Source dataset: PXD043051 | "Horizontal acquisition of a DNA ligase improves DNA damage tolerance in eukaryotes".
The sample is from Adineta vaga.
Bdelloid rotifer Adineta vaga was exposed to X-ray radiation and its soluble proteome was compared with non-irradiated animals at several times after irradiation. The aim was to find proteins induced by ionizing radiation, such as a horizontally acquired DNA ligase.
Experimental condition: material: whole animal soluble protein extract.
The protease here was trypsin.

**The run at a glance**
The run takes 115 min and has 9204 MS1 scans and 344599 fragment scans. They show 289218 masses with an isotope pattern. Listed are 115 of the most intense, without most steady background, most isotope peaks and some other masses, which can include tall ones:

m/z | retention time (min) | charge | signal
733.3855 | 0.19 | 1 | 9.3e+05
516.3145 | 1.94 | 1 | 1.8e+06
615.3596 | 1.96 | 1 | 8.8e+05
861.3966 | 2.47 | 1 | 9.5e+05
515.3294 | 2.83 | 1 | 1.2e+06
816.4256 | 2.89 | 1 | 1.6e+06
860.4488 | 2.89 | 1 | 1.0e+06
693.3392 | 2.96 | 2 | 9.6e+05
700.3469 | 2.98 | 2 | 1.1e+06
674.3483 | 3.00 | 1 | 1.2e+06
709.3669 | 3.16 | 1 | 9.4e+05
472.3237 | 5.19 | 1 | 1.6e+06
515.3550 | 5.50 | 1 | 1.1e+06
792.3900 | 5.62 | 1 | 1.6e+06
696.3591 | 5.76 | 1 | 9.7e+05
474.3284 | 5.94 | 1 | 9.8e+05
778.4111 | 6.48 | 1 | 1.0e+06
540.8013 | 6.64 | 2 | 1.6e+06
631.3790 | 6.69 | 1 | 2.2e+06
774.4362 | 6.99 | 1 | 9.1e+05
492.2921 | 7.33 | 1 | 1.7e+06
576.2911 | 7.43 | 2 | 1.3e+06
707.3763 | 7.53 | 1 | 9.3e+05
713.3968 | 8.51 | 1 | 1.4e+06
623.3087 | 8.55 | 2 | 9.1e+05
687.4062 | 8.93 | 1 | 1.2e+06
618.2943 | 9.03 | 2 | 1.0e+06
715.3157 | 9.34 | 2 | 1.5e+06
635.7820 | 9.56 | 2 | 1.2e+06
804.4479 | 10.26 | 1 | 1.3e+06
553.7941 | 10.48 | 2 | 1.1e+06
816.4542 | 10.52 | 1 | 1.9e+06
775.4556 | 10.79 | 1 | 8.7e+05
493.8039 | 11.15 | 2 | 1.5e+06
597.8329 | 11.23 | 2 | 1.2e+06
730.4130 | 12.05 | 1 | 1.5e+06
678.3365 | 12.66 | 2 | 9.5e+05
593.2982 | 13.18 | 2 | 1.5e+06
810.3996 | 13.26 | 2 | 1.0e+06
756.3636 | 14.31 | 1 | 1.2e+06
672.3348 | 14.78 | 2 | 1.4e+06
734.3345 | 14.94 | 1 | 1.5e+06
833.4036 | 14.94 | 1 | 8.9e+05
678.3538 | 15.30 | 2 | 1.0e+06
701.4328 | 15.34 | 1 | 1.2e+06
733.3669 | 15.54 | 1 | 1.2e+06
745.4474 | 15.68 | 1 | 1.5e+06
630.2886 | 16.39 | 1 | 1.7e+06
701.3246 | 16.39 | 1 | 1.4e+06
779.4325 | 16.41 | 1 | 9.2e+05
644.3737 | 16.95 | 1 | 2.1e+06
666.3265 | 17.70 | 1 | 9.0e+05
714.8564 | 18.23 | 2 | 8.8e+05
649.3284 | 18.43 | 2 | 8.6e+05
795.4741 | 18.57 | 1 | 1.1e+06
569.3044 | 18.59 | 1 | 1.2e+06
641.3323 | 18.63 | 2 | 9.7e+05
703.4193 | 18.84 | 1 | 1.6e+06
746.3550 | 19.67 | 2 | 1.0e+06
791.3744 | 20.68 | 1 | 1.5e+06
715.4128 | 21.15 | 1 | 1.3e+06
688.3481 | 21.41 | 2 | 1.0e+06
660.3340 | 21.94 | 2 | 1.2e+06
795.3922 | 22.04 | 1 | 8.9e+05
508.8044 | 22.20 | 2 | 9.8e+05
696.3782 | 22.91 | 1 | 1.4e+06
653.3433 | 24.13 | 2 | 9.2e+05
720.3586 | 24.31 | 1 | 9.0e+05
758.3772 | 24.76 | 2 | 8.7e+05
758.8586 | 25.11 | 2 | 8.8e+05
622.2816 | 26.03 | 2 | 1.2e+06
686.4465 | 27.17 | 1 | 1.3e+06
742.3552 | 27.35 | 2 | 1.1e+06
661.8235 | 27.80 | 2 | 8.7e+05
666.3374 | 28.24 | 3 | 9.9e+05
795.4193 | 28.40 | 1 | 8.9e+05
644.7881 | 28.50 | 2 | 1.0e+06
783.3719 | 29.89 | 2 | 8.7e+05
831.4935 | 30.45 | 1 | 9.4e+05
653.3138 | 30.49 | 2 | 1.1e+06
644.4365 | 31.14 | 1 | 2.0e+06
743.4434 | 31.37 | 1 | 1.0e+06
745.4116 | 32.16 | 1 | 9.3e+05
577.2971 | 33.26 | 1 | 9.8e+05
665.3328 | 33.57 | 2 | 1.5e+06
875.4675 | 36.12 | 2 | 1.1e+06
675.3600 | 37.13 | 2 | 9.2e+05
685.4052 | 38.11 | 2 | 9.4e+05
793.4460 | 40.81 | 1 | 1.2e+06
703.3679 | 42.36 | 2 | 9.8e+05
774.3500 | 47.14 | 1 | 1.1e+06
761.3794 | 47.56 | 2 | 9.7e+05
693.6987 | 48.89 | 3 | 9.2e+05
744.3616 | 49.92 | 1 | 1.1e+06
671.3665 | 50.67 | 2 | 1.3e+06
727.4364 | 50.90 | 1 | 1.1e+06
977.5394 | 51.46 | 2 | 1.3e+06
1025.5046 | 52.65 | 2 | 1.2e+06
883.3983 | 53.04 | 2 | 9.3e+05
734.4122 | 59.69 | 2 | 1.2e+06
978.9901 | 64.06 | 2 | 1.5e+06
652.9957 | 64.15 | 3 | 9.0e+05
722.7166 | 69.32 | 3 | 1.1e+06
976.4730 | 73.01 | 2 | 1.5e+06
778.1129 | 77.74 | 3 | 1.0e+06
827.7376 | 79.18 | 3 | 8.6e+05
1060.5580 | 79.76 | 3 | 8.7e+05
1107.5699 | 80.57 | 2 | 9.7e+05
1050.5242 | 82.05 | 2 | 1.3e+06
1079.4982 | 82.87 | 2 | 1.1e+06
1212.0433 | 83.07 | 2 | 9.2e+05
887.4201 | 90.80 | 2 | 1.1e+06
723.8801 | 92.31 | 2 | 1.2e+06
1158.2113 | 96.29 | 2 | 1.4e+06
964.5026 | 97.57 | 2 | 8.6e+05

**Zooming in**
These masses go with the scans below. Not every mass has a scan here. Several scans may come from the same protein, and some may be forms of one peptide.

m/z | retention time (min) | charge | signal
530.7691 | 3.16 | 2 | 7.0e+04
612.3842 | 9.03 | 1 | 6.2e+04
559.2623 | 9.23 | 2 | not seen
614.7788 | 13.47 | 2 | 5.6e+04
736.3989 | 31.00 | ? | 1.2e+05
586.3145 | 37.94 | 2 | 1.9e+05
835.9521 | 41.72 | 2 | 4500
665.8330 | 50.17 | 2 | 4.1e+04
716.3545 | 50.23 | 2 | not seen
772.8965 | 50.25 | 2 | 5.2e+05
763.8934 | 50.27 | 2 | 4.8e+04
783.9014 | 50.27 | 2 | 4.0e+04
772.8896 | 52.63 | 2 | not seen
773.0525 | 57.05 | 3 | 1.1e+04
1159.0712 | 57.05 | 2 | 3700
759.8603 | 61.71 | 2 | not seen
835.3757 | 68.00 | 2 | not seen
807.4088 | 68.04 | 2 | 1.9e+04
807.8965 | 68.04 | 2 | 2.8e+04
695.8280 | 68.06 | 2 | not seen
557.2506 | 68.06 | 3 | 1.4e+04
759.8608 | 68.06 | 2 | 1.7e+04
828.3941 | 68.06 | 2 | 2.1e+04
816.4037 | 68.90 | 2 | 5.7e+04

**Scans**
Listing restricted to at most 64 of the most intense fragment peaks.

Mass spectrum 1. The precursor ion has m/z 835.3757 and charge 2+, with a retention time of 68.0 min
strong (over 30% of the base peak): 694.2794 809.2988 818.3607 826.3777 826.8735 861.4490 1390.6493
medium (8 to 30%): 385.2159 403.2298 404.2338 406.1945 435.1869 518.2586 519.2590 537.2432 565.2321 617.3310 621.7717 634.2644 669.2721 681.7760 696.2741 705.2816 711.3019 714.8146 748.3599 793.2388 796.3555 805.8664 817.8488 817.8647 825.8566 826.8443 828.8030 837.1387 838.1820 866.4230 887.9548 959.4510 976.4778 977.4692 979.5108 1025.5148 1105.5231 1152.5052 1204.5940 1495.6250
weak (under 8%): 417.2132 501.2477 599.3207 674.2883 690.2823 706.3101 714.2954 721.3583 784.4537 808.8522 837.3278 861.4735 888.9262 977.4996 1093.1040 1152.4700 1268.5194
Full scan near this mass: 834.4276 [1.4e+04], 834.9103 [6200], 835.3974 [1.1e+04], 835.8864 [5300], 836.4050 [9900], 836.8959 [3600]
Peak labels:
403.2298 → y3 +VER
518.2586 → y4 +D
617.3310 → y5 +V
748.3599 → y6 +M
861.4490 → y7 +L
976.4778 → y8 +D
1105.5231 → y9 +E
1204.5940 → y10 +V
714.8146 → y12^2 +GE(ca)
565.2321 → b5
694.2794 → b6 +E
809.2988 → b7 +D
1152.5052 → b10 +LMV
1495.6250 → b13 +DVE
385.2159 → y3-18
599.3207 → y5-18
959.4510 → y8-17
826.3777 → precursor-18^2
826.8735 → precursor-17^2
Call: LQGEVEDLMVDVER, carrying a calcium ion in place of two protons (+37.947 Da) at an undetermined site
Assignment confidence: 90%
From: Myosin heavy chain (EDS130_LOCUS17796, A0A814KYG7, Adineta ricciae)

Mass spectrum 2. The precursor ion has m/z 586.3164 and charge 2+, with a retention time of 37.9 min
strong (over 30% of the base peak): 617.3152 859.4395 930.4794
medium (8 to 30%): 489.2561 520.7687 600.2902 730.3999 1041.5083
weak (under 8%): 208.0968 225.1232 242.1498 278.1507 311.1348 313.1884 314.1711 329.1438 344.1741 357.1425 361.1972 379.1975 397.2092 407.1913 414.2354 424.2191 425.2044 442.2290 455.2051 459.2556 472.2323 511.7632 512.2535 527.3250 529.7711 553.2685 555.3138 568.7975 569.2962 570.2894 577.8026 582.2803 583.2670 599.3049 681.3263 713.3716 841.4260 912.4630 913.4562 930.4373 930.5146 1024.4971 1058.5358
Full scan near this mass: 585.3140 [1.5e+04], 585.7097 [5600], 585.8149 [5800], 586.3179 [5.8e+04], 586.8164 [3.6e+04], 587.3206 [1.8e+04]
Peak labels:
361.1972 → y2 +WR
489.2561 → y3 +Q
617.3152 → y4 +Q
730.3999 → y5 +I
859.4395 → y6 +E
930.4794 → y7 +A
1058.5358 → y8 +Q
529.7711 → y8^2
242.1498 → b2 +LQ
313.1884 → b3 +A
442.2290 → b4 +E
555.3138 → b5 +I
344.1741 → y2-17
472.2323 → y3-17
599.3049 → y4-18
600.2902 → y4-17
713.3716 → y5-17
841.4260 → y6-18
912.4630 → y7-18
913.4562 → y7-17
1041.5083 → y8-17
520.7687 → y8-18^2
225.1232 → b2-17
424.2191 → b4-18
425.2044 → b4-17
414.2354 → a4
577.8026 → precursor-17^2
311.1348 → int. QAE-18
314.1711 → int. AEI
329.1438 → int. QAE
Call: LQAEIQQWR
Assignment confidence: 99%
From: Myosin heavy chain (EDS130_LOCUS17796, A0A814KYG7, Adineta ricciae)

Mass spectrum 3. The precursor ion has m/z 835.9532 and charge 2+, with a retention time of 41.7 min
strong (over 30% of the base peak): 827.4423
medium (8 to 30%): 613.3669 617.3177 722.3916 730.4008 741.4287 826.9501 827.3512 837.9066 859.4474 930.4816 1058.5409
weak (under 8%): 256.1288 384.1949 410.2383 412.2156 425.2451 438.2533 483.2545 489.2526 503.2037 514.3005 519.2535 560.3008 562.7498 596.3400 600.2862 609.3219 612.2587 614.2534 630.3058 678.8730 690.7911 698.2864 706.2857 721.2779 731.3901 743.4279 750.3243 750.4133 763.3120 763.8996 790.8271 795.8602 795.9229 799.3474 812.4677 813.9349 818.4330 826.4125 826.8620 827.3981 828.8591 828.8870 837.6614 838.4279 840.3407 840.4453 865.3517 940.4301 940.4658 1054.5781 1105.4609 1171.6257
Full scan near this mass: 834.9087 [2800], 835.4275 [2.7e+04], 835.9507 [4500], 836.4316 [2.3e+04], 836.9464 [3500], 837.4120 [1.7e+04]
Relative to scan 2, the neutral mass is about 499.27 Da heavier. The peaks in common include that scan's y3, y4, y5, y6, y7 and y8. Moved by the same mass: that scan's b2 to 741.4287 (b6 here), b3 to 812.4677 (b7 here).
Peak labels:
489.2526 → y3 +QWR
617.3177 → y4 +Q
730.4008 → y5 +I
859.4474 → y6 +E
930.4816 → y7 +A
1058.5409 → y8 +Q
1171.6257 → y9 +L
678.8730 → y10^2 +K(cam)
722.3916 → y11^2 +S
613.3669 → b5
741.4287 → b6 +Q
812.4677 → b7 +A
600.2862 → y4-17
483.2545 → b4-17
596.3400 → b5-17
826.9501 → precursor-18^2
827.4423 → precursor-17^2
514.3005 → int. SK(cam)LQ
Call: QVSK(cam)LQAEIQQWR
Assignment confidence: 90%
From: Myosin heavy chain (EDS130_LOCUS17796, A0A814KYG7, Adineta ricciae)

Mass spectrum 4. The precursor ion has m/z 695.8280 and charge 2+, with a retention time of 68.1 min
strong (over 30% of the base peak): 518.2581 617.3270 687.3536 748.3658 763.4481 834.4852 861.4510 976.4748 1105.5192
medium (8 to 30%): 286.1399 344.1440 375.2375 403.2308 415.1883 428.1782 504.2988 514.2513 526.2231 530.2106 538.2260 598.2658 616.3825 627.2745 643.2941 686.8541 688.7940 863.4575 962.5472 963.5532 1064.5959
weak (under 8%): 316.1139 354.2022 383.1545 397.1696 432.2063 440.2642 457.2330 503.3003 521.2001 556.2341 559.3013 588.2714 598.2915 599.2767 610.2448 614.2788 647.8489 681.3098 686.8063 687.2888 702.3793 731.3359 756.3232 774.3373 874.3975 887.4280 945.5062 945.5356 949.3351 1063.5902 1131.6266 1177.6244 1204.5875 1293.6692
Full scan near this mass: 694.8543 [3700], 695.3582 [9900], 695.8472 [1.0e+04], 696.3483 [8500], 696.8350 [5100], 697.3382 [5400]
Relative to scan 1, this peptide measures about 279.10 Da lighter. Recurring here: scan 1's y3, y4, y5, y6, y7, y8, y9 and y10. Moved by the same mass: scan 1's b5 to 286.1399 (b3 here), b7 to 530.2106 (b5 here).
Peak labels:
403.2308 → y3 +VER
518.2581 → y4 +D
617.3270 → y5 +V
748.3658 → y6 +M
861.4510 → y7 +L
976.4748 → y8 +D
1105.5192 → y9 +E
1204.5875 → y10 +V
286.1399 → b3 +GEV
530.2106 → b5 +ED
643.2941 → b6 +L
774.3373 → b7 +M
731.3359 → y6-17
397.1696 → b4-18
756.3232 → b7-18
344.1440 → int. VED
457.2330 → int. VEDL
Call: GEVEDLMVDVER
Assignment confidence: 99%
From: Myosin heavy chain (EDS130_LOCUS17796, A0A814KYG7, Adineta ricciae)

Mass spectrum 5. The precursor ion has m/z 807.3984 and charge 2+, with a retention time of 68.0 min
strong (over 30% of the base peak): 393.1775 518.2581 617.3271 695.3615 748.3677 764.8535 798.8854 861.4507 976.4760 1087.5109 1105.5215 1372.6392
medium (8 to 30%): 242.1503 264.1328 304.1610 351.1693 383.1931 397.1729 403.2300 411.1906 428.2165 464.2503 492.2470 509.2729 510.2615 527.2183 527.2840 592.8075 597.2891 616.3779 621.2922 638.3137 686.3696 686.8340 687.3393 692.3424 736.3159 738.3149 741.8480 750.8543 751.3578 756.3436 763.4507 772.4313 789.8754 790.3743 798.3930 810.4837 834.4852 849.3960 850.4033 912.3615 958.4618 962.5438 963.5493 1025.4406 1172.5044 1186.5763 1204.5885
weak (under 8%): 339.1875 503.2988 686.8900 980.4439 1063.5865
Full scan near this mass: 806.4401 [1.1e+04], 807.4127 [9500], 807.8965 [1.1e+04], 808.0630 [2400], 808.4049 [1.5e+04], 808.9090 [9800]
Against scan 1, this peptide measures about 55.95 Da lighter. Recurring here: scan 1's y3, y4, y5, y6, y7 and y8. Moved by the same mass: that scan's b6 to 638.3137.
Peak labels:
304.1610 → y2 +ER
403.2300 → y3 +V
518.2581 → y4 +D
617.3271 → y5 +V
748.3677 → y6 +M
861.4507 → y7 +L
976.4760 → y8 +D
1087.5109 → y9 +E(-h2o)
1186.5763 → y10 +V
1372.6392 → y12 +GE
750.8543 → y13^2 +Q
242.1503 → b2 +LQ
428.2165 → b4 +GE
527.2840 → b5 +V
638.3137 → b6 +E(-h2o)
958.4618 → y8-18
741.8480 → y13-18^2
411.1906 → b4-17
509.2729 → b5-18
510.2615 → b5-17
621.2922 → b6-17
736.3159 → b7-17
849.3960 → b8-17
980.4439 → b9-17
798.3930 → precursor-18^2
798.8854 → precursor-17^2
397.1729 → int. GEVE(-h2o)
751.3578 → y13^2 iso1
850.4033 → b8-17 iso1
Call: LQGEVE(-h2o)DLMVDVER
Assignment confidence: 65%
Competing matches: LQGE(-h2o)VEDLMVDVER (15%)
From: Myosin heavy chain (EDS130_LOCUS17796, A0A814KYG7, Adineta ricciae)

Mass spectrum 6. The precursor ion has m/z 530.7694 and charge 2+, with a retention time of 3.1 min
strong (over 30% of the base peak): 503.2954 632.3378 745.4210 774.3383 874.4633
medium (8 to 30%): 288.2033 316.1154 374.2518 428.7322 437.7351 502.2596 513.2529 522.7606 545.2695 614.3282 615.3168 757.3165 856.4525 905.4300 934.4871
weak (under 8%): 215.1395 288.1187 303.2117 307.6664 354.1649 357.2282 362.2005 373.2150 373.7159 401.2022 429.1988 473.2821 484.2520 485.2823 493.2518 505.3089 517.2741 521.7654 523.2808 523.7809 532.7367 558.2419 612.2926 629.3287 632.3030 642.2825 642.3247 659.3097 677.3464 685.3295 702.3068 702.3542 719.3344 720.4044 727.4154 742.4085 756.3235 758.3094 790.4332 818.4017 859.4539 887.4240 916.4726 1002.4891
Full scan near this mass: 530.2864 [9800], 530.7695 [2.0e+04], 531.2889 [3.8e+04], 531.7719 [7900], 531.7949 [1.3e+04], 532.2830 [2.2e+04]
Peak labels:
303.2117 → y2 +KR
374.2518 → y3 +A
503.2954 → y4 +E
632.3378 → y5 +E
745.4210 → y6 +L
373.2150 → y6^2
874.4633 → y7 +E
437.7351 → y7^2
502.2596 → y8^2 +E
316.1154 → b3 +GEE
429.1988 → b4 +L
558.2419 → b5 +E
357.2282 → y3-17
485.2823 → y4-18
614.3282 → y5-18
615.3168 → y5-17
307.6664 → y5-18^2
727.4154 → y6-18
856.4525 → y7-18
428.7322 → y7-18^2
493.2518 → y8-18^2
288.1187 → a3
401.2022 → a4
521.7654 → precursor-18^2
Call: GEELEEAKR
Assignment confidence: 99%
From: Myosin heavy chain (EDS130_LOCUS17796, A0A814KYG7, Adineta ricciae)

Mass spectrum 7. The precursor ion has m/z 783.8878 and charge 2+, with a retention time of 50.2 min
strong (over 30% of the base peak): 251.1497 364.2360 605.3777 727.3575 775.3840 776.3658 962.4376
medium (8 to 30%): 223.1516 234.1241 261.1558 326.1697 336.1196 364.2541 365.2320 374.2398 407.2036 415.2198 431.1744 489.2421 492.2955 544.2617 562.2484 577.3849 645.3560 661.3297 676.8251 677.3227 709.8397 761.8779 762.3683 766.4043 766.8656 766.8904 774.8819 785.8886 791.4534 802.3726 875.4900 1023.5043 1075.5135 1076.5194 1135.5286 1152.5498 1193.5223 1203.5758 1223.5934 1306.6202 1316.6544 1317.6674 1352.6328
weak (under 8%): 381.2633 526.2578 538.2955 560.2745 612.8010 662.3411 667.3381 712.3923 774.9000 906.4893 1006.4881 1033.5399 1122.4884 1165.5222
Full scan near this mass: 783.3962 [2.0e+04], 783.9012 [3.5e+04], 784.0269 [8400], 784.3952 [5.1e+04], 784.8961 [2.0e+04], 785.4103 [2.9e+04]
Peak labels:
261.1558 → y2 +NK
374.2398 → y3 +L
667.3381 → y6 +E(na)AA
766.4043 → y7 +V
1023.5043 → y9 +EQ
1152.5498 → y10 +E
1223.5934 → y11 +A
1352.6328 → y12 +E
676.8251 → y12^2
415.2198 → b4
544.2617 → b5 +E
1122.4884 → b10
1193.5223 → b11 +A
1306.6202 → b12 +L
1006.4881 → y9-17
1135.5286 → y10-17
326.1697 → b3-18
526.2578 → b5-18
774.8819 → precursor-18^2
775.3840 → precursor-17^2
431.1744 → int. TEAE
677.3227 → y12^2 iso1
Call: LTEAEEQVEAALNK with a sodium ion in place of a proton (+21.982 Da); the site is not settled
Assignment confidence: 90%
From: Myosin heavy chain (EDS130_LOCUS17796, A0A814KYG7, Adineta ricciae)

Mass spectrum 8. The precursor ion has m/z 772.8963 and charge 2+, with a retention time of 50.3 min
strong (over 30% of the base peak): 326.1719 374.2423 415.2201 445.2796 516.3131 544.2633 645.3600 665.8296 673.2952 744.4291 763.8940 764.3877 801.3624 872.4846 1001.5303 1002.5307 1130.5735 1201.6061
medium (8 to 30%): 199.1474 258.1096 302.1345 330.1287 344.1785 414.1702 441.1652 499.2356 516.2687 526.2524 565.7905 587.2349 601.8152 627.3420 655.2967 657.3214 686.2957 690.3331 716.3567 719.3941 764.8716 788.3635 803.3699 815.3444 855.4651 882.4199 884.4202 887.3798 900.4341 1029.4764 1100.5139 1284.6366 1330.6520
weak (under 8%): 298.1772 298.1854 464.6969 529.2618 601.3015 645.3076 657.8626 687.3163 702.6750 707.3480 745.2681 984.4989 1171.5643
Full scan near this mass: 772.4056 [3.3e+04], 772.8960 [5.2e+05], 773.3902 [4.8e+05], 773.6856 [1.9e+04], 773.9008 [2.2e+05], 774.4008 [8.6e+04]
Against scan 7, this peptide measures about 21.98 Da lighter. The peaks in common include that scan's b4, b5 and y3. Shifted by that mass: that scan's b10 to 1100.5139, b11 to 1171.5643, b12 to 1284.6366, y6 to 645.3600, y7 to 744.4291.
Peak labels:
374.2423 → y3 +LNK
445.2796 → y4 +A
516.3131 → y5 +A
645.3600 → y6 +E
744.4291 → y7 +V
872.4846 → y8 +Q
1001.5303 → y9 +E
1130.5735 → y10 +E
565.7905 → y10^2
1201.6061 → y11 +A
601.3015 → y11^2
1330.6520 → y12 +E
665.8296 → y12^2
716.3567 → y13^2 +T
344.1785 → b3 +LTE
415.2201 → b4 +A
544.2633 → b5 +E
801.3624 → b7 +EQ
900.4341 → b8 +V
1029.4764 → b9 +E
1100.5139 → b10 +A
1171.5643 → b11 +A
1284.6366 → b12 +L
627.3420 → y6-18
855.4651 → y8-17
984.4989 → y9-17
657.3214 → y12-17^2
707.3480 → y13-18^2
326.1719 → b3-18
526.2524 → b5-18
655.2967 → b6-18
882.4199 → b8-18
516.2687 → a5
763.8940 → precursor-18^2
764.3877 → precursor-17^2
258.1096 → int. EQ
302.1345 → int. TEA
330.1287 → int. EAE
Call: LTEAEEQVEAALNK
Assignment confidence: 99%
From: Myosin heavy chain (EDS130_LOCUS17796, A0A814KYG7, Adineta ricciae)

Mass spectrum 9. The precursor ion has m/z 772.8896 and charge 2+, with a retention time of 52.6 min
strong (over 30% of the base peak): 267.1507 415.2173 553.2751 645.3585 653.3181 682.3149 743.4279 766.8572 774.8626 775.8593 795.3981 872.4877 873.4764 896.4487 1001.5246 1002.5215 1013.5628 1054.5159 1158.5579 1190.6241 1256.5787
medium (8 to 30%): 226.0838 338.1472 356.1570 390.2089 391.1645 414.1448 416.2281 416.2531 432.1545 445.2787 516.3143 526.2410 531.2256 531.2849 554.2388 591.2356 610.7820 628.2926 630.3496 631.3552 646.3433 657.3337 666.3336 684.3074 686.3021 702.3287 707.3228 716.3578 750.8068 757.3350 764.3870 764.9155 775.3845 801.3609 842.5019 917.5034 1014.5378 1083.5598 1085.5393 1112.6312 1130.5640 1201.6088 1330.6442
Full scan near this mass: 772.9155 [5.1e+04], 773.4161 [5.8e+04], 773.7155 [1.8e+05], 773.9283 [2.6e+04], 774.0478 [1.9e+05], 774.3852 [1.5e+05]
Same precursor as scan 8, but 2 min later. The peaks in common include that scan's y5, y6, y8, y9, y10, y11, y12 and y13^2.
Peak labels:
445.2787 → y4
516.3143 → y5 +A
645.3585 → y6 +E
872.4877 → y8 +QV
1001.5246 → y9 +E
1130.5640 → y10 +E
1201.6088 → y11 +A
1330.6442 → y12 +E
716.3578 → y13^2 +T
415.2173 → b4
801.3609 → b7 +EEQ
526.2410 → b5-18
764.3870 → precursor-17^2
1002.5215 → y9 iso1
Call: LTEAEEQVEAALNK
Assignment confidence: 99%
From: Myosin heavy chain (EDS130_LOCUS17796, A0A814KYG7, Adineta ricciae)

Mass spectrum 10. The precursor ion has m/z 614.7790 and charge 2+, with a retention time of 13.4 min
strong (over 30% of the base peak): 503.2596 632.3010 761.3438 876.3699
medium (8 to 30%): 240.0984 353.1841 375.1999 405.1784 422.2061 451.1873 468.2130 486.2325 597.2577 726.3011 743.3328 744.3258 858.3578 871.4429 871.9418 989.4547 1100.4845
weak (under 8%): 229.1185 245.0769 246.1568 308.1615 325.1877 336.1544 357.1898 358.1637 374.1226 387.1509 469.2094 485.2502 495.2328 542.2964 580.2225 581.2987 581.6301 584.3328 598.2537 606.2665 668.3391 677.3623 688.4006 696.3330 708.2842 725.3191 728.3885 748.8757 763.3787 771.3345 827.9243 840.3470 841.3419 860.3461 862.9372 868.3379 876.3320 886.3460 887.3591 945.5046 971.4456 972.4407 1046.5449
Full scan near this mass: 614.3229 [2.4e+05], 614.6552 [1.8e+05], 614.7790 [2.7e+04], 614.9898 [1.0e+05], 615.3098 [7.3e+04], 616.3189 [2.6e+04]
Peak labels:
246.1568 → y2 +AR
375.1999 → y3 +E
503.2596 → y4 +Q
632.3010 → y5 +E
761.3438 → y6 +E
876.3699 → y7 +D
989.4547 → y8 +L
495.2328 → y8^2
240.0984 → b2 +(pyro)-EQ
353.1841 → b3 +L
468.2130 → b4 +D
597.2577 → b5 +E
726.3011 → b6 +E
357.1898 → y3-18
485.2502 → y4-18
486.2325 → y4-17
743.3328 → y6-18
744.3258 → y6-17
858.3578 → y7-18
971.4456 → y8-18
972.4407 → y8-17
1100.4845 → y9-17
336.1544 → b3-17
451.1873 → b4-17
580.2225 → b5-17
708.2842 → b6-18
325.1877 → a3
606.2665 → precursor-17^2
229.1185 → int. LD
245.0769 → int. DE
358.1637 → int. LDE
374.1226 → int. DEE
387.1509 → int. EEQ
Call: (pyro)-EQLDEEQEAR
Assignment confidence: 75%
From: Myosin heavy chain (EDS130_LOCUS17796, A0A814KYG7, Adineta ricciae), if the peptide is right

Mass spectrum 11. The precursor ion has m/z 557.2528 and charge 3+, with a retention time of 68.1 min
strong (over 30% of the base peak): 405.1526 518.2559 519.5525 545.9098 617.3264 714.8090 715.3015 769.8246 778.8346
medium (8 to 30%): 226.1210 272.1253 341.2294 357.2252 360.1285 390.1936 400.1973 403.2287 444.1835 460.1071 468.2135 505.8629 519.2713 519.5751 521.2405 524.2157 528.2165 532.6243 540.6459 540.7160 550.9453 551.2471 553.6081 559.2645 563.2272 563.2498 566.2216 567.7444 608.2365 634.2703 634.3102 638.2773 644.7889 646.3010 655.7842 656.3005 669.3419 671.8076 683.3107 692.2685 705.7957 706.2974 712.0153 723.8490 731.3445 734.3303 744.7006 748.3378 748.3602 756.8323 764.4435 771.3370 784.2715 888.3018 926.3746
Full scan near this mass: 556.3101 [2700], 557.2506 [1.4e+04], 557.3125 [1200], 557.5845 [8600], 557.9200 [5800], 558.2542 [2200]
Peak labels:
403.2287 → y3 +VER
518.2559 → y4 +D
617.3264 → y5 +V
748.3602 → y6 +M
714.8090 → y12^2
778.8346 → y13^2 +Q
731.3445 → y6-17
563.2272 → y9-18^2
705.7957 → y12-18^2
706.2974 → y12-17^2
769.8246 → y13-18^2
551.2471 → precursor-18^3
Call: LQGEVEDLMVDVER, carrying a calcium ion in place of two protons (+37.947 Da) at an undetermined site
Assignment confidence: 40%
From: Myosin heavy chain (EDS130_LOCUS17796, A0A814KYG7, Adineta ricciae), if the peptide is right

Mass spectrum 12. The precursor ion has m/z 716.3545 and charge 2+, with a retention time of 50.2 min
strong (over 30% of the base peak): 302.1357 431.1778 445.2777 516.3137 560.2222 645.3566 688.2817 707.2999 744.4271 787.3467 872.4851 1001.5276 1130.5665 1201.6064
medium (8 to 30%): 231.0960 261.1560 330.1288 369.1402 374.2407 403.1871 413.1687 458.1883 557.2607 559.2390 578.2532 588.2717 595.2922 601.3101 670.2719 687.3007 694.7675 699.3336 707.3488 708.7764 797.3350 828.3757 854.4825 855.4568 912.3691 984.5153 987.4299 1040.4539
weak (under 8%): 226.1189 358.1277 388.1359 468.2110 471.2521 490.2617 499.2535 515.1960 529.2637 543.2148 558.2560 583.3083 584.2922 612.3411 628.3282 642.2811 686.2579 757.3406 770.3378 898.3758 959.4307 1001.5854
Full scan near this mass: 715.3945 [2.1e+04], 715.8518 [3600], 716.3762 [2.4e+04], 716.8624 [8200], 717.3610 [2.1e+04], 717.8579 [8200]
Compared with scan 9, the neutral mass is about 113.07 Da lighter. Shared peaks include that scan's y4, y5, y6, y8, y9, y10 and y11. Shifted by that mass: scan 9's b7 to 688.2817 (b6 here).
Peak labels:
261.1560 → y2 +NK
374.2407 → y3 +L
445.2777 → y4 +A
516.3137 → y5 +A
645.3566 → y6 +E
744.4271 → y7 +V
872.4851 → y8 +Q
1001.5276 → y9 +E
1130.5665 → y10 +E
1201.6064 → y11 +A
601.3101 → y11^2
231.0960 → b2 +TE
302.1357 → b3 +A
431.1778 → b4 +E
560.2222 → b5 +E
688.2817 → b6 +Q
787.3467 → b7 +V
987.4299 → b9 +EA
628.3282 → y6-17
854.4825 → y8-18
855.4568 → y8-17
413.1687 → b4-18
670.2719 → b6-18
898.3758 → b8-18
1040.4539 → b10-18
959.4307 → a9
707.3488 → precursor-18^2
330.1288 → int. EAE
458.1883 → int. AEEQ
Call: TEAEEQVEAALNK
Assignment confidence: 99%
From: Myosin heavy chain (EDS130_LOCUS17796, A0A814KYG7, Adineta ricciae)

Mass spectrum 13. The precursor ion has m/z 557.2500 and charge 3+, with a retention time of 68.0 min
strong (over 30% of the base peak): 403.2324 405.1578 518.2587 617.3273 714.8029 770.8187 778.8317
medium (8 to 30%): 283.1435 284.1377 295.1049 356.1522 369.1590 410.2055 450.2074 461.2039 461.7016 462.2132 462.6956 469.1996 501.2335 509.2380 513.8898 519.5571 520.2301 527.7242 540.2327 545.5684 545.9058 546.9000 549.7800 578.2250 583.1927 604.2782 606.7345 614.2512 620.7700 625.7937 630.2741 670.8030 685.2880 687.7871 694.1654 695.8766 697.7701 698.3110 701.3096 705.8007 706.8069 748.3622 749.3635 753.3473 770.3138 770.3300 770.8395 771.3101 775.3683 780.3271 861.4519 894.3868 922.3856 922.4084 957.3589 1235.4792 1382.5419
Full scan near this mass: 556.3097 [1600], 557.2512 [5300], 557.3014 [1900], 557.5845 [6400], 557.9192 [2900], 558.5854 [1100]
Same neutral mass as scan 1, in a different charge state and at about the same time. A modification may sit on another residue here, which would move the fragments between the two sites. Recurring here: that scan's y3, y4, y5, y6, y7 and y12^2.
Peak labels:
403.2324 → y3 +VER
518.2587 → y4 +D
617.3273 → y5 +V
748.3622 → y6 +M
861.4519 → y7 +L
714.8029 → y12^2
778.8317 → y13^2 +Q
519.5571 → y13^3
922.3856 → b8
501.2335 → y4-17
705.8007 → y12-18^2
770.3138 → y13-17^2
410.2055 → b4-18
894.3868 → a8
Call: LQGEVEDLMVDVER plus a calcium ion in place of two protons (+37.947 Da), site not determined
Assignment confidence: 90%
From: Myosin heavy chain (EDS130_LOCUS17796, A0A814KYG7, Adineta ricciae)

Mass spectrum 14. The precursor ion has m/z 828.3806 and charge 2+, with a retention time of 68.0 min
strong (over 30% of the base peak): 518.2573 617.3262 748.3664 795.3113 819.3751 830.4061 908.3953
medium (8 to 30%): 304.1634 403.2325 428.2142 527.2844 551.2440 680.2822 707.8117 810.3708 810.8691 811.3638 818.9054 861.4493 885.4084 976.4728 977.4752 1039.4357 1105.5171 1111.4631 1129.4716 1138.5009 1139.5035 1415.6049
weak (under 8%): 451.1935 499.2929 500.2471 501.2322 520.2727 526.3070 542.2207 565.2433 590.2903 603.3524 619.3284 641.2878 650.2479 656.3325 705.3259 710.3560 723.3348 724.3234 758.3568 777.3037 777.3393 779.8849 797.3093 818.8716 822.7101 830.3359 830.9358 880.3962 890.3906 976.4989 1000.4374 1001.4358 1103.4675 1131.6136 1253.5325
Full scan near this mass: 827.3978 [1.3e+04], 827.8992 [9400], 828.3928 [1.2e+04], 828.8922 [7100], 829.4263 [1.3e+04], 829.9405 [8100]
Compared with scan 13, the neutral mass is about 13.98 Da lighter. The peaks in common include that scan's y3, y4, y5, y6 and y7. Moved by the same mass, divided by the ion's charge: scan 13's b8 to 908.3953, y12^2 to 707.8117.
Peak labels:
304.1634 → y2 +ER
403.2325 → y3 +V
518.2573 → y4 +D
617.3262 → y5 +V
748.3664 → y6 +M
861.4493 → y7 +L
976.4728 → y8 +D
1129.4716 → y9 +E(al)
565.2433 → y9^2
707.8117 → y12^2 +GEV
428.2142 → b4
527.2844 → b5 +V
680.2822 → b6 +E(al)
795.3113 → b7 +D
908.3953 → b8 +L
1039.4357 → b9 +M
1138.5009 → b10 +V
1253.5325 → b11 +D
500.2471 → y4-18
501.2322 → y4-17
1111.4631 → y9-18
777.3037 → b7-18
890.3906 → b8-18
880.3962 → a8
819.3751 → precursor-18^2
1139.5035 → b10 iso1
Call: LQGEVEDLMVDVER, carrying an aluminium ion in place of three protons (+23.958 Da) at an undetermined site
Assignment confidence: 90%
From: Myosin heavy chain (EDS130_LOCUS17796, A0A814KYG7, Adineta ricciae)

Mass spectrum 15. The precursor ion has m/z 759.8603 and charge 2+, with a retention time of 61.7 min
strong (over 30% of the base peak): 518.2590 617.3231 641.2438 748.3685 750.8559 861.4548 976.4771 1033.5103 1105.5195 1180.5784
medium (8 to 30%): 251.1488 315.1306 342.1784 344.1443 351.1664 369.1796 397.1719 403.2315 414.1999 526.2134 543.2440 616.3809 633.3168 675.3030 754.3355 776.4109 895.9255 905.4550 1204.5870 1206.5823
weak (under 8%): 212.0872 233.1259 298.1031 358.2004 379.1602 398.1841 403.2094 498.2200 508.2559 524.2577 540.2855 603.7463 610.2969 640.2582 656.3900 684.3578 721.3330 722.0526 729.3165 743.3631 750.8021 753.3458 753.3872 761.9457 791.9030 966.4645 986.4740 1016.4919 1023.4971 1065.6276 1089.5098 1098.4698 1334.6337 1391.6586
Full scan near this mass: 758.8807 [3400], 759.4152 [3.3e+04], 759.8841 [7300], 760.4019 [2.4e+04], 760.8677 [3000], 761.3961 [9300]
Relative to scan 4, the neutral mass is about 128.06 Da heavier. Shared peaks include scan 4's y3, y4, y5, y6, y7, y8, y9 and y10. Moved by the same mass: scan 4's b3 to 414.1999 (b4 here).
Peak labels:
403.2315 → y3 +VER
518.2590 → y4 +D
617.3231 → y5 +V
748.3685 → y6 +M
861.4548 → y7 +L
976.4771 → y8 +D
1105.5195 → y9 +E
1204.5870 → y10 +V
315.1306 → b3 +QGE
414.1999 → b4 +V
543.2440 → b5 +E
298.1031 → b3-17
397.1719 → b4-17
526.2134 → b5-17
640.2582 → b6-18
641.2438 → b6-17
753.3458 → b7-18
754.3355 → b7-17
1098.4698 → b10-18
750.8559 → precursor-18^2
344.1443 → int. VED
Call: QGEVEDLMVDVER
Assignment confidence: 99%
From: Myosin heavy chain (EDS130_LOCUS17796, A0A814KYG7, Adineta ricciae)

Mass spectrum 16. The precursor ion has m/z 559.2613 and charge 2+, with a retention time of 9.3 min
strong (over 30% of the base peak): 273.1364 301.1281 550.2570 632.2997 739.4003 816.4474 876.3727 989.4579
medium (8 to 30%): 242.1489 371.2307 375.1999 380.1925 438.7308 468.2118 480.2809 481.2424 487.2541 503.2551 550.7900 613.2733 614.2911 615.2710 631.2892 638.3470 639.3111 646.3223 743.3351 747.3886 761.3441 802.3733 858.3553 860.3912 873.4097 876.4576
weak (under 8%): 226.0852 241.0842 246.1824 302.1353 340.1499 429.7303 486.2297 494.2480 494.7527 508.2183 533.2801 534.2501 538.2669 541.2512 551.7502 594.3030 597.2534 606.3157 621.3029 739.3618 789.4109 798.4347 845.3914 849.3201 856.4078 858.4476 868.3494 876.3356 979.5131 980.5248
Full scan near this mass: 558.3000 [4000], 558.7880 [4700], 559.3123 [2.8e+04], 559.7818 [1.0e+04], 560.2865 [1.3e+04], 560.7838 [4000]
Peak labels:
375.1999 → y3 +EAR
503.2551 → y4 +Q
632.2997 → y5 +E
761.3441 → y6 +E
876.3727 → y7 +D
989.4579 → y8 +L
242.1489 → b2 +QL
615.2710 → b5 +DEE
743.3351 → b6 +Q
486.2297 → y4-17
614.2911 → y5-18
858.3553 → y7-18
340.1499 → b3-17
468.2118 → b4-18
597.2534 → b5-18
550.2570 → precursor-18^2
Call: QLDEEQEAR
Assignment confidence: 99%
From: Myosin heavy chain (EDS130_LOCUS17796, A0A814KYG7, Adineta ricciae)

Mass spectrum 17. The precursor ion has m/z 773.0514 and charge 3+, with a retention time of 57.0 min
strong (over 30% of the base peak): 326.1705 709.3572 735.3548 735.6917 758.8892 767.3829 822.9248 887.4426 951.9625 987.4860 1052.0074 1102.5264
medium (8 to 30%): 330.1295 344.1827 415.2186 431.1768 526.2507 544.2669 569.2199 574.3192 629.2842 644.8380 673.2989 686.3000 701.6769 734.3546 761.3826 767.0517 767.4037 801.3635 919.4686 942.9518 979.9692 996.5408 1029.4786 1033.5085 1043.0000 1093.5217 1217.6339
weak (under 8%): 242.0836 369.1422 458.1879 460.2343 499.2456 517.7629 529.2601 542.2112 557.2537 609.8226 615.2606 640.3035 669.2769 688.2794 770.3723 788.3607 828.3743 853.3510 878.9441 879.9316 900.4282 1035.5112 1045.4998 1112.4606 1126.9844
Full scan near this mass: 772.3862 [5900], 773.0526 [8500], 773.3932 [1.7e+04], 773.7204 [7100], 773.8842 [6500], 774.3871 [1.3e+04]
Relative to scan 8, this peptide measures about 772.35 Da heavier. The peaks in common include scan 8's b3, b4, b5, b7, b8 and b9. Shifted by that mass, divided by the ion's charge: scan 8's y4 to 1217.6339 (y10 here), y10^2 to 951.9625 (y16^2 here), y11^2 to 987.4860 (y17^2 here), y12^2 to 1052.0074 (y18^2 here), y13^2 to 1102.5264 (y19^2 here).
Peak labels:
574.3192 → y5
734.3546 → y6 +C(cam)
919.4686 → y7 +K(cam)
460.2343 → y7^2
1033.5085 → y8 +N
1217.6339 → y10 +AL
644.8380 → y11^2 +A
709.3572 → y12^2 +E
758.8892 → y13^2 +V
822.9248 → y14^2 +Q
887.4426 → y15^2 +E
951.9625 → y16^2 +E
987.4860 → y17^2 +A
1052.0074 → y18^2 +E
701.6769 → y18^3
1102.5264 → y19^2 +T
735.3548 → y19^3
344.1827 → b3 +LTE
415.2186 → b4 +A
544.2669 → b5 +E
673.2989 → b6 +E
801.3635 → b7 +Q
900.4282 → b8 +V
1029.4786 → b9 +E
878.9441 → y15-17^2
942.9518 → y16-18^2
1043.0000 → y18-18^2
1093.5217 → y19-18^2
326.1705 → b3-18
526.2507 → b5-18
767.0517 → precursor-18^3
767.3829 → precursor-17^3
330.1295 → int. EAE
431.1768 → int. TEAE
458.1879 → int. AEEQ
735.6917 → y19^3 iso1
Call: LTEAEEQVEAALNK(cam)C(cam)NALEK
Assignment confidence: 90%
From: Myosin heavy chain (EDS130_LOCUS17796, A0A814KYG7, Adineta ricciae)

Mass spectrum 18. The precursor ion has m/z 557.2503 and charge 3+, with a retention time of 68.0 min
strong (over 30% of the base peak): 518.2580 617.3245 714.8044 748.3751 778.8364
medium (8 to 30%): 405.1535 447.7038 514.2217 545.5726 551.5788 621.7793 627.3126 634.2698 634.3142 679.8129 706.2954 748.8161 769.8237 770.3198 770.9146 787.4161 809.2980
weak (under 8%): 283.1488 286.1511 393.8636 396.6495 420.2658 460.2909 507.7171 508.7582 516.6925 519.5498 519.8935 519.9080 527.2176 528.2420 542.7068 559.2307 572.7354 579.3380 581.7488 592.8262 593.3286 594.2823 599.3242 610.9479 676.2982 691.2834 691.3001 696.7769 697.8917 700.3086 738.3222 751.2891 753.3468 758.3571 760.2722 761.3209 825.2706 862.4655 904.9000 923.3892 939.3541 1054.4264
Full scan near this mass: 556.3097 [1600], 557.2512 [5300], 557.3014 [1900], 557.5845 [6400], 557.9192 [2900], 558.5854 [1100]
Same precursor as scan 13 and at about the same time. A modification may sit on another residue here, which would move the fragments between the two sites. The peaks in common include that scan's y4, y5, y6, y12^2 and y13^2.
Peak labels:
518.2580 → y4
617.3245 → y5 +V
748.3751 → y6 +M
507.7171 → y8^2 +D(ca)L
621.7793 → y10^2 +VE
714.8044 → y12^2 +GE
778.8364 → y13^2 +Q
809.2980 → b7
286.1511 → y2-18
599.3242 → y5-18
706.2954 → y12-17^2
769.8237 → y13-18^2
770.3198 → y13-17^2
551.5788 → precursor-17^3
Call: LQGEVEDLMVDVER and a calcium ion in place of two protons (+37.947 Da), position not fixed by the fragments
Assignment confidence: 90%
From: Myosin heavy chain (EDS130_LOCUS17796, A0A814KYG7, Adineta ricciae)

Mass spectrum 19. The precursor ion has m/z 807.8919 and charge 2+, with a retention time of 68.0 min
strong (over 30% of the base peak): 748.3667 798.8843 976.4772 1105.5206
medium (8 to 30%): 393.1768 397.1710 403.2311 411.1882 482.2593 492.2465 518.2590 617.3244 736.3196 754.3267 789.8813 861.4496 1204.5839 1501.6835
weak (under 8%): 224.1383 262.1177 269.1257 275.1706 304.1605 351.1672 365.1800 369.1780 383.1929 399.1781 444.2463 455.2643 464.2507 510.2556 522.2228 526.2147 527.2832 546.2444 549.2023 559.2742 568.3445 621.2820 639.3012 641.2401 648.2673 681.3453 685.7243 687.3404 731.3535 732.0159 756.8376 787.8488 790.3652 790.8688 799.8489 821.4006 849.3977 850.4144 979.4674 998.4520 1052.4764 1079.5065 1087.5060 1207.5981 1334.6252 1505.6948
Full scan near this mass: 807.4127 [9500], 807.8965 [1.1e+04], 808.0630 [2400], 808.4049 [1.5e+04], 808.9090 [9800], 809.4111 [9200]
Compared with scan 14, the neutral mass is about 40.98 Da lighter. The peaks in common include scan 14's y2, y3, y4, y5, y6, y7 and y8. Moved by the same mass: scan 14's b6 to 639.3012, b7 to 754.3267, b9 to 998.4520.
Peak labels:
304.1605 → y2 +ER
403.2311 → y3 +V
518.2590 → y4 +D
617.3244 → y5 +V
748.3667 → y6 +M
861.4496 → y7 +L
976.4772 → y8 +D
1105.5206 → y9 +E
1204.5839 → y10 +V
1501.6835 → y13 +Q(-nh3)GE
411.1882 → b4
510.2556 → b5 +V
639.3012 → b6 +E
754.3267 → b7 +D
998.4520 → b9 +LM
1087.5060 → y9-18
393.1768 → b4-18
492.2465 → b5-18
621.2820 → b6-18
736.3196 → b7-18
849.3977 → b8-18
1079.5065 → b10-18
383.1929 → a4
482.2593 → a5
798.8843 → precursor-18^2
397.1710 → int. Q(-nh3)GEV
Call: LQ(-nh3)GEVEDLMVDVER
Assignment confidence: 70%
From: Myosin heavy chain (EDS130_LOCUS17796, A0A814KYG7, Adineta ricciae), if the peptide is right

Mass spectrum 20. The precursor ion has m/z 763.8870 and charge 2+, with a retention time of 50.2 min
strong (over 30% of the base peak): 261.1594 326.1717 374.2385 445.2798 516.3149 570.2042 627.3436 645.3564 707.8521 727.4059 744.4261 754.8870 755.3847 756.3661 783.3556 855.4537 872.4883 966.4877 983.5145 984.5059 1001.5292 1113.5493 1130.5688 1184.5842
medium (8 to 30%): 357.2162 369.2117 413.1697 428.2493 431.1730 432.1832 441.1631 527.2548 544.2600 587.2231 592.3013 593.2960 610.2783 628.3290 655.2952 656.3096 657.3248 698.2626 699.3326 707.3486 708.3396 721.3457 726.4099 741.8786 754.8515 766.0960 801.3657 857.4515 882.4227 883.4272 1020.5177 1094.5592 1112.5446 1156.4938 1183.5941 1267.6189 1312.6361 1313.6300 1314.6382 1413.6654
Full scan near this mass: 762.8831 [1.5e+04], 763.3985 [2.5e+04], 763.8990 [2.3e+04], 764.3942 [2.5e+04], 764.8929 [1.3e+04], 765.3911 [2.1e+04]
Compared with scan 9, the neutral mass is about 18.01 Da lighter. The peaks in common include scan 9's y4, y5, y6 and y8. Shifted by that mass: that scan's b7 to 783.3556, y9 to 983.5145, y10 to 1112.5446, y11 to 1183.5941, y12 to 1312.6361.
Peak labels:
261.1594 → y2 +NK
374.2385 → y3 +L
445.2798 → y4 +A
516.3149 → y5 +A
645.3564 → y6 +E
744.4261 → y7 +V
872.4883 → y8 +Q
983.5145 → y9 +E(-h2o)
1112.5446 → y10 +E
1183.5941 → y11 +A
592.3013 → y11^2
1312.6361 → y12 +E
707.3486 → y13^2 +T
544.2600 → b5
655.2952 → b6 +E(-h2o)
783.3556 → b7 +Q
882.4227 → b8 +V
357.2162 → y3-17
428.2493 → y4-17
627.3436 → y6-18
628.3290 → y6-17
726.4099 → y7-18
727.4059 → y7-17
855.4537 → y8-17
966.4877 → y9-17
1094.5592 → y10-18
326.1717 → b3-18
754.8870 → precursor-18^2
755.3847 → precursor-17^2
441.1631 → int. EAEE(-h2o)
707.8521 → y13^2 iso1
1313.6300 → y12 iso1
1314.6382 → y12 iso2
Call: LTEAEE(-h2o)QVEAALNK
Assignment confidence: 70%
Competing matches: LTEAE(-h2o)EQVEAALNK (15%)
From: Myosin heavy chain (EDS130_LOCUS17796, A0A814KYG7, Adineta ricciae)

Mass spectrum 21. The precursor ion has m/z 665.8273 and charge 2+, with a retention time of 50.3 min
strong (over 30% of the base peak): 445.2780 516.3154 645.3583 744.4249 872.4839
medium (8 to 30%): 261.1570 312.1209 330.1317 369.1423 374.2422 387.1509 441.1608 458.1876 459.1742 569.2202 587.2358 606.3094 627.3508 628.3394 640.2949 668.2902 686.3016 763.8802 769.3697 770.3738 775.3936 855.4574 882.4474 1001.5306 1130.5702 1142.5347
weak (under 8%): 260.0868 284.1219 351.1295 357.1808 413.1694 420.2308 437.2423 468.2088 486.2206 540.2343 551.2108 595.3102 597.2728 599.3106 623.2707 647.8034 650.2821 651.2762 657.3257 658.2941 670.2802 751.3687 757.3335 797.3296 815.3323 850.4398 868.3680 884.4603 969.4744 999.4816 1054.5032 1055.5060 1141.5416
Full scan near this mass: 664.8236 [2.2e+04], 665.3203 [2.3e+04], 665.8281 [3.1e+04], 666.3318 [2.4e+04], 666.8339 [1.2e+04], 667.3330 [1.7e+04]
Compared with scan 12, this peptide measures about 101.05 Da lighter. Shared peaks include that scan's y3, y4, y5, y6, y7, y8, y9 and y10. Shifted by that mass: scan 12's b4 to 330.1317 (b3 here), b5 to 459.1742 (b4 here), b6 to 587.2358 (b5 here), b7 to 686.3016 (b6 here).
Peak labels:
261.1570 → y2 +NK
374.2422 → y3 +L
445.2780 → y4 +A
516.3154 → y5 +A
645.3583 → y6 +E
744.4249 → y7 +V
872.4839 → y8 +Q
1001.5306 → y9 +E
1130.5702 → y10 +E
330.1317 → b3 +EAE
459.1742 → b4 +E
587.2358 → b5 +Q
686.3016 → b6 +V
627.3508 → y6-18
628.3394 → y6-17
855.4574 → y8-17
312.1209 → b3-18
441.1608 → b4-18
569.2202 → b5-18
668.2902 → b6-18
797.3296 → b7-18
868.3680 → b8-18
357.1808 → int. EQV
369.1423 → int. EEQ-18
387.1509 → int. EEQ
458.1876 → int. AEEQ
486.2206 → int. EEQV
Call: EAEEQVEAALNK
Assignment confidence: 99%
From: Myosin heavy chain (EDS130_LOCUS17796, A0A814KYG7, Adineta ricciae)

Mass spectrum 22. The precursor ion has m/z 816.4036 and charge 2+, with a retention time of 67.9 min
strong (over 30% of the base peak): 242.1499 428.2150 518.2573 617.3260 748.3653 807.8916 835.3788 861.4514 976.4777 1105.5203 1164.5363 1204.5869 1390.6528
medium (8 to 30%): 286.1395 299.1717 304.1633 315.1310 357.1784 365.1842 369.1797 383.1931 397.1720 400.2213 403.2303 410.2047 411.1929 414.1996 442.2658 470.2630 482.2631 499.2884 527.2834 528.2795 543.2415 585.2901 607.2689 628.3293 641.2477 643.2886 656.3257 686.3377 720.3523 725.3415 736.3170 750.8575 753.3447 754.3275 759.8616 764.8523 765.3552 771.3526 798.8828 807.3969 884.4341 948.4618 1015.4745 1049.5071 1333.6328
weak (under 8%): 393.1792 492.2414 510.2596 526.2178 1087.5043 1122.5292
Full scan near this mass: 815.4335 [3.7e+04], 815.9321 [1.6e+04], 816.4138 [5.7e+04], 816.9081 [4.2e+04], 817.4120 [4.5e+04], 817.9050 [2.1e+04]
Against scan 14, this peptide measures about 23.95 Da lighter. The peaks in common include that scan's b5, y2, y3, y4, y5, y6, y7 and y8. Moved by the same mass: scan 14's b6 to 656.3257, b7 to 771.3526, b8 to 884.4341, b9 to 1015.4745, y9 to 1105.5203.
Peak labels:
304.1633 → y2 +ER
403.2303 → y3 +V
518.2573 → y4 +D
617.3260 → y5 +V
748.3653 → y6 +M
861.4514 → y7 +L
976.4777 → y8 +D
1105.5203 → y9 +E
1204.5869 → y10 +V
1333.6328 → y11 +E
1390.6528 → y12 +G
759.8616 → y13^2 +Q
242.1499 → b2 +LQ
299.1717 → b3 +G
428.2150 → b4 +E
527.2834 → b5 +V
656.3257 → b6 +E
771.3526 → b7 +D
884.4341 → b8 +L
1015.4745 → b9 +M
1087.5043 → y9-18
750.8575 → y13-18^2
410.2047 → b4-18
510.2596 → b5-17
753.3447 → b7-18
754.3275 → b7-17
400.2213 → a4
499.2884 → a5
628.3293 → a6
807.3969 → precursor-18^2
807.8916 → precursor-17^2
286.1395 → int. GEV
315.1310 → int. QGE
414.1996 → int. QGEV
Call: LQGEVEDLMVDVER
Assignment confidence: 99%
From: Myosin heavy chain (EDS130_LOCUS17796, A0A814KYG7, Adineta ricciae)

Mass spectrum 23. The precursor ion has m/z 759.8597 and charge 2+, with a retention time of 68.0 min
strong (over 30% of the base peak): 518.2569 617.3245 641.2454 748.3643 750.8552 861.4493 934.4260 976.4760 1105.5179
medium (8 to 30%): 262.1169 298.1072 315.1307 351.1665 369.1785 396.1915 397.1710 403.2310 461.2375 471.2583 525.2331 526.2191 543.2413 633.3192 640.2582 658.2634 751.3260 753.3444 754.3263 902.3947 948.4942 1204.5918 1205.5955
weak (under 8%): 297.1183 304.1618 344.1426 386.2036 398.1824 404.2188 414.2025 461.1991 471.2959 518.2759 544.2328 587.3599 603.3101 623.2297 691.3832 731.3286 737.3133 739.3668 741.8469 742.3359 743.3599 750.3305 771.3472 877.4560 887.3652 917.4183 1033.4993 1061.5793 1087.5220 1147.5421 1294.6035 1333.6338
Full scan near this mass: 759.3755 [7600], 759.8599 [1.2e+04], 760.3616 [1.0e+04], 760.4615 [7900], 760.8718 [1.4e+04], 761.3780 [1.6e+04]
The same precursor as scan 15, but 6 min later. The peaks in common include that scan's y3, y4, y5, y6, y7, y8, y9 and y10.
Peak labels:
304.1618 → y2 +ER
403.2310 → y3 +V
518.2569 → y4 +D
617.3245 → y5 +V
748.3643 → y6 +M
861.4493 → y7 +L
976.4760 → y8 +D
1105.5179 → y9 +E
1204.5918 → y10 +V
1333.6338 → y11 +E
315.1307 → b3 +QGE
414.2025 → b4 +V
543.2413 → b5 +E
658.2634 → b6 +D
771.3472 → b7 +L
902.3947 → b8 +M
386.2036 → y3-17
731.3286 → y6-17
1087.5220 → y9-18
297.1183 → b3-18
298.1072 → b3-17
396.1915 → b4-18
397.1710 → b4-17
525.2331 → b5-18
526.2191 → b5-17
640.2582 → b6-18
641.2454 → b6-17
753.3444 → b7-18
754.3263 → b7-17
743.3599 → a7
750.8552 → precursor-18^2
344.1426 → int. VED
1205.5955 → y10 iso1
Call: QGEVEDLMVDVER
Assignment confidence: 99%
From: Myosin heavy chain (EDS130_LOCUS17796, A0A814KYG7, Adineta ricciae)

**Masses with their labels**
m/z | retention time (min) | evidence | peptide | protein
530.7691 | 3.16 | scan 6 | GEELEEAKR | Myosin heavy chain (A0A814KYG7)
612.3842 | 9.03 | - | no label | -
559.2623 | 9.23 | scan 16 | QLDEEQEAR | Myosin heavy chain (A0A814KYG7)
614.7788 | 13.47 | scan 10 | (pyro)-EQLDEEQEAR (uncertain) | Myosin heavy chain (A0A814KYG7), if the peptide is right
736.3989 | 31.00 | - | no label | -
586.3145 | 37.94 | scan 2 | LQAEIQQWR | Myosin heavy chain (A0A814KYG7)
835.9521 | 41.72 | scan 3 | QVSK(cam)LQAEIQQWR | Myosin heavy chain (A0A814KYG7)
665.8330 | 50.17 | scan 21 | EAEEQVEAALNK | Myosin heavy chain (A0A814KYG7)
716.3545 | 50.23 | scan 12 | TEAEEQVEAALNK | Myosin heavy chain (A0A814KYG7)
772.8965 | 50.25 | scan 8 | LTEAEEQVEAALNK | Myosin heavy chain (A0A814KYG7)
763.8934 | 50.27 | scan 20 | LTEAEE(-h2o)QVEAALNK (site uncertain) | Myosin heavy chain (A0A814KYG7)
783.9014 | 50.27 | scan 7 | LTEAEEQVEAALNK with a sodium ion in place of a proton (+21.982 Da); the site is not settled | Myosin heavy chain (A0A814KYG7)
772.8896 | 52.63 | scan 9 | LTEAEEQVEAALNK | Myosin heavy chain (A0A814KYG7)
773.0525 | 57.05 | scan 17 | LTEAEEQVEAALNK(cam)C(cam)NALEK | Myosin heavy chain (A0A814KYG7)
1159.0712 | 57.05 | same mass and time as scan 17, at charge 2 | LTEAEEQVEAALNK(cam)C(cam)NALEK | Myosin heavy chain (A0A814KYG7)
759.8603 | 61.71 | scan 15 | QGEVEDLMVDVER | Myosin heavy chain (A0A814KYG7)
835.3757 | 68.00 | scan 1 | LQGEVEDLMVDVER with a calcium ion in place of two protons (+37.947 Da); the site is not settled | Myosin heavy chain (A0A814KYG7)
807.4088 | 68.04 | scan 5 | LQGEVE(-h2o)DLMVDVER (site uncertain) | Myosin heavy chain (A0A814KYG7)
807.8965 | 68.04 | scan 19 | LQ(-nh3)GEVEDLMVDVER (uncertain) | Myosin heavy chain (A0A814KYG7), if the peptide is right
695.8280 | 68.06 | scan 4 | GEVEDLMVDVER | Myosin heavy chain (A0A814KYG7)
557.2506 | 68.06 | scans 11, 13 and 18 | LQGEVEDLMVDVER and a calcium ion in place of two protons (+37.947 Da), position not fixed by the fragments | Myosin heavy chain (A0A814KYG7)
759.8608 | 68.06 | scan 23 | QGEVEDLMVDVER | Myosin heavy chain (A0A814KYG7)
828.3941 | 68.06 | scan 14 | LQGEVEDLMVDVER with an aluminium ion in place of three protons (+23.958 Da); the site is not settled | Myosin heavy chain (A0A814KYG7)
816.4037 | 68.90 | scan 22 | LQGEVEDLMVDVER | Myosin heavy chain (A0A814KYG7)

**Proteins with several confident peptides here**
- Scans 1, 2, 3, 4, 5, 6, 7, 8, 9, 12, 13, 14, 15, 16, 17, 18, 20, 21, 22 and 23: 11 peptides of Myosin heavy chain (EDS130_LOCUS17796, A0A814KYG7, Adineta ricciae). These scans cover residues 1696-1704, 1710-1722, 1733-1741, 1747-1766 and 1771-1784 of its 2309 residues. Scans 10, 11 and 19 may belong here too.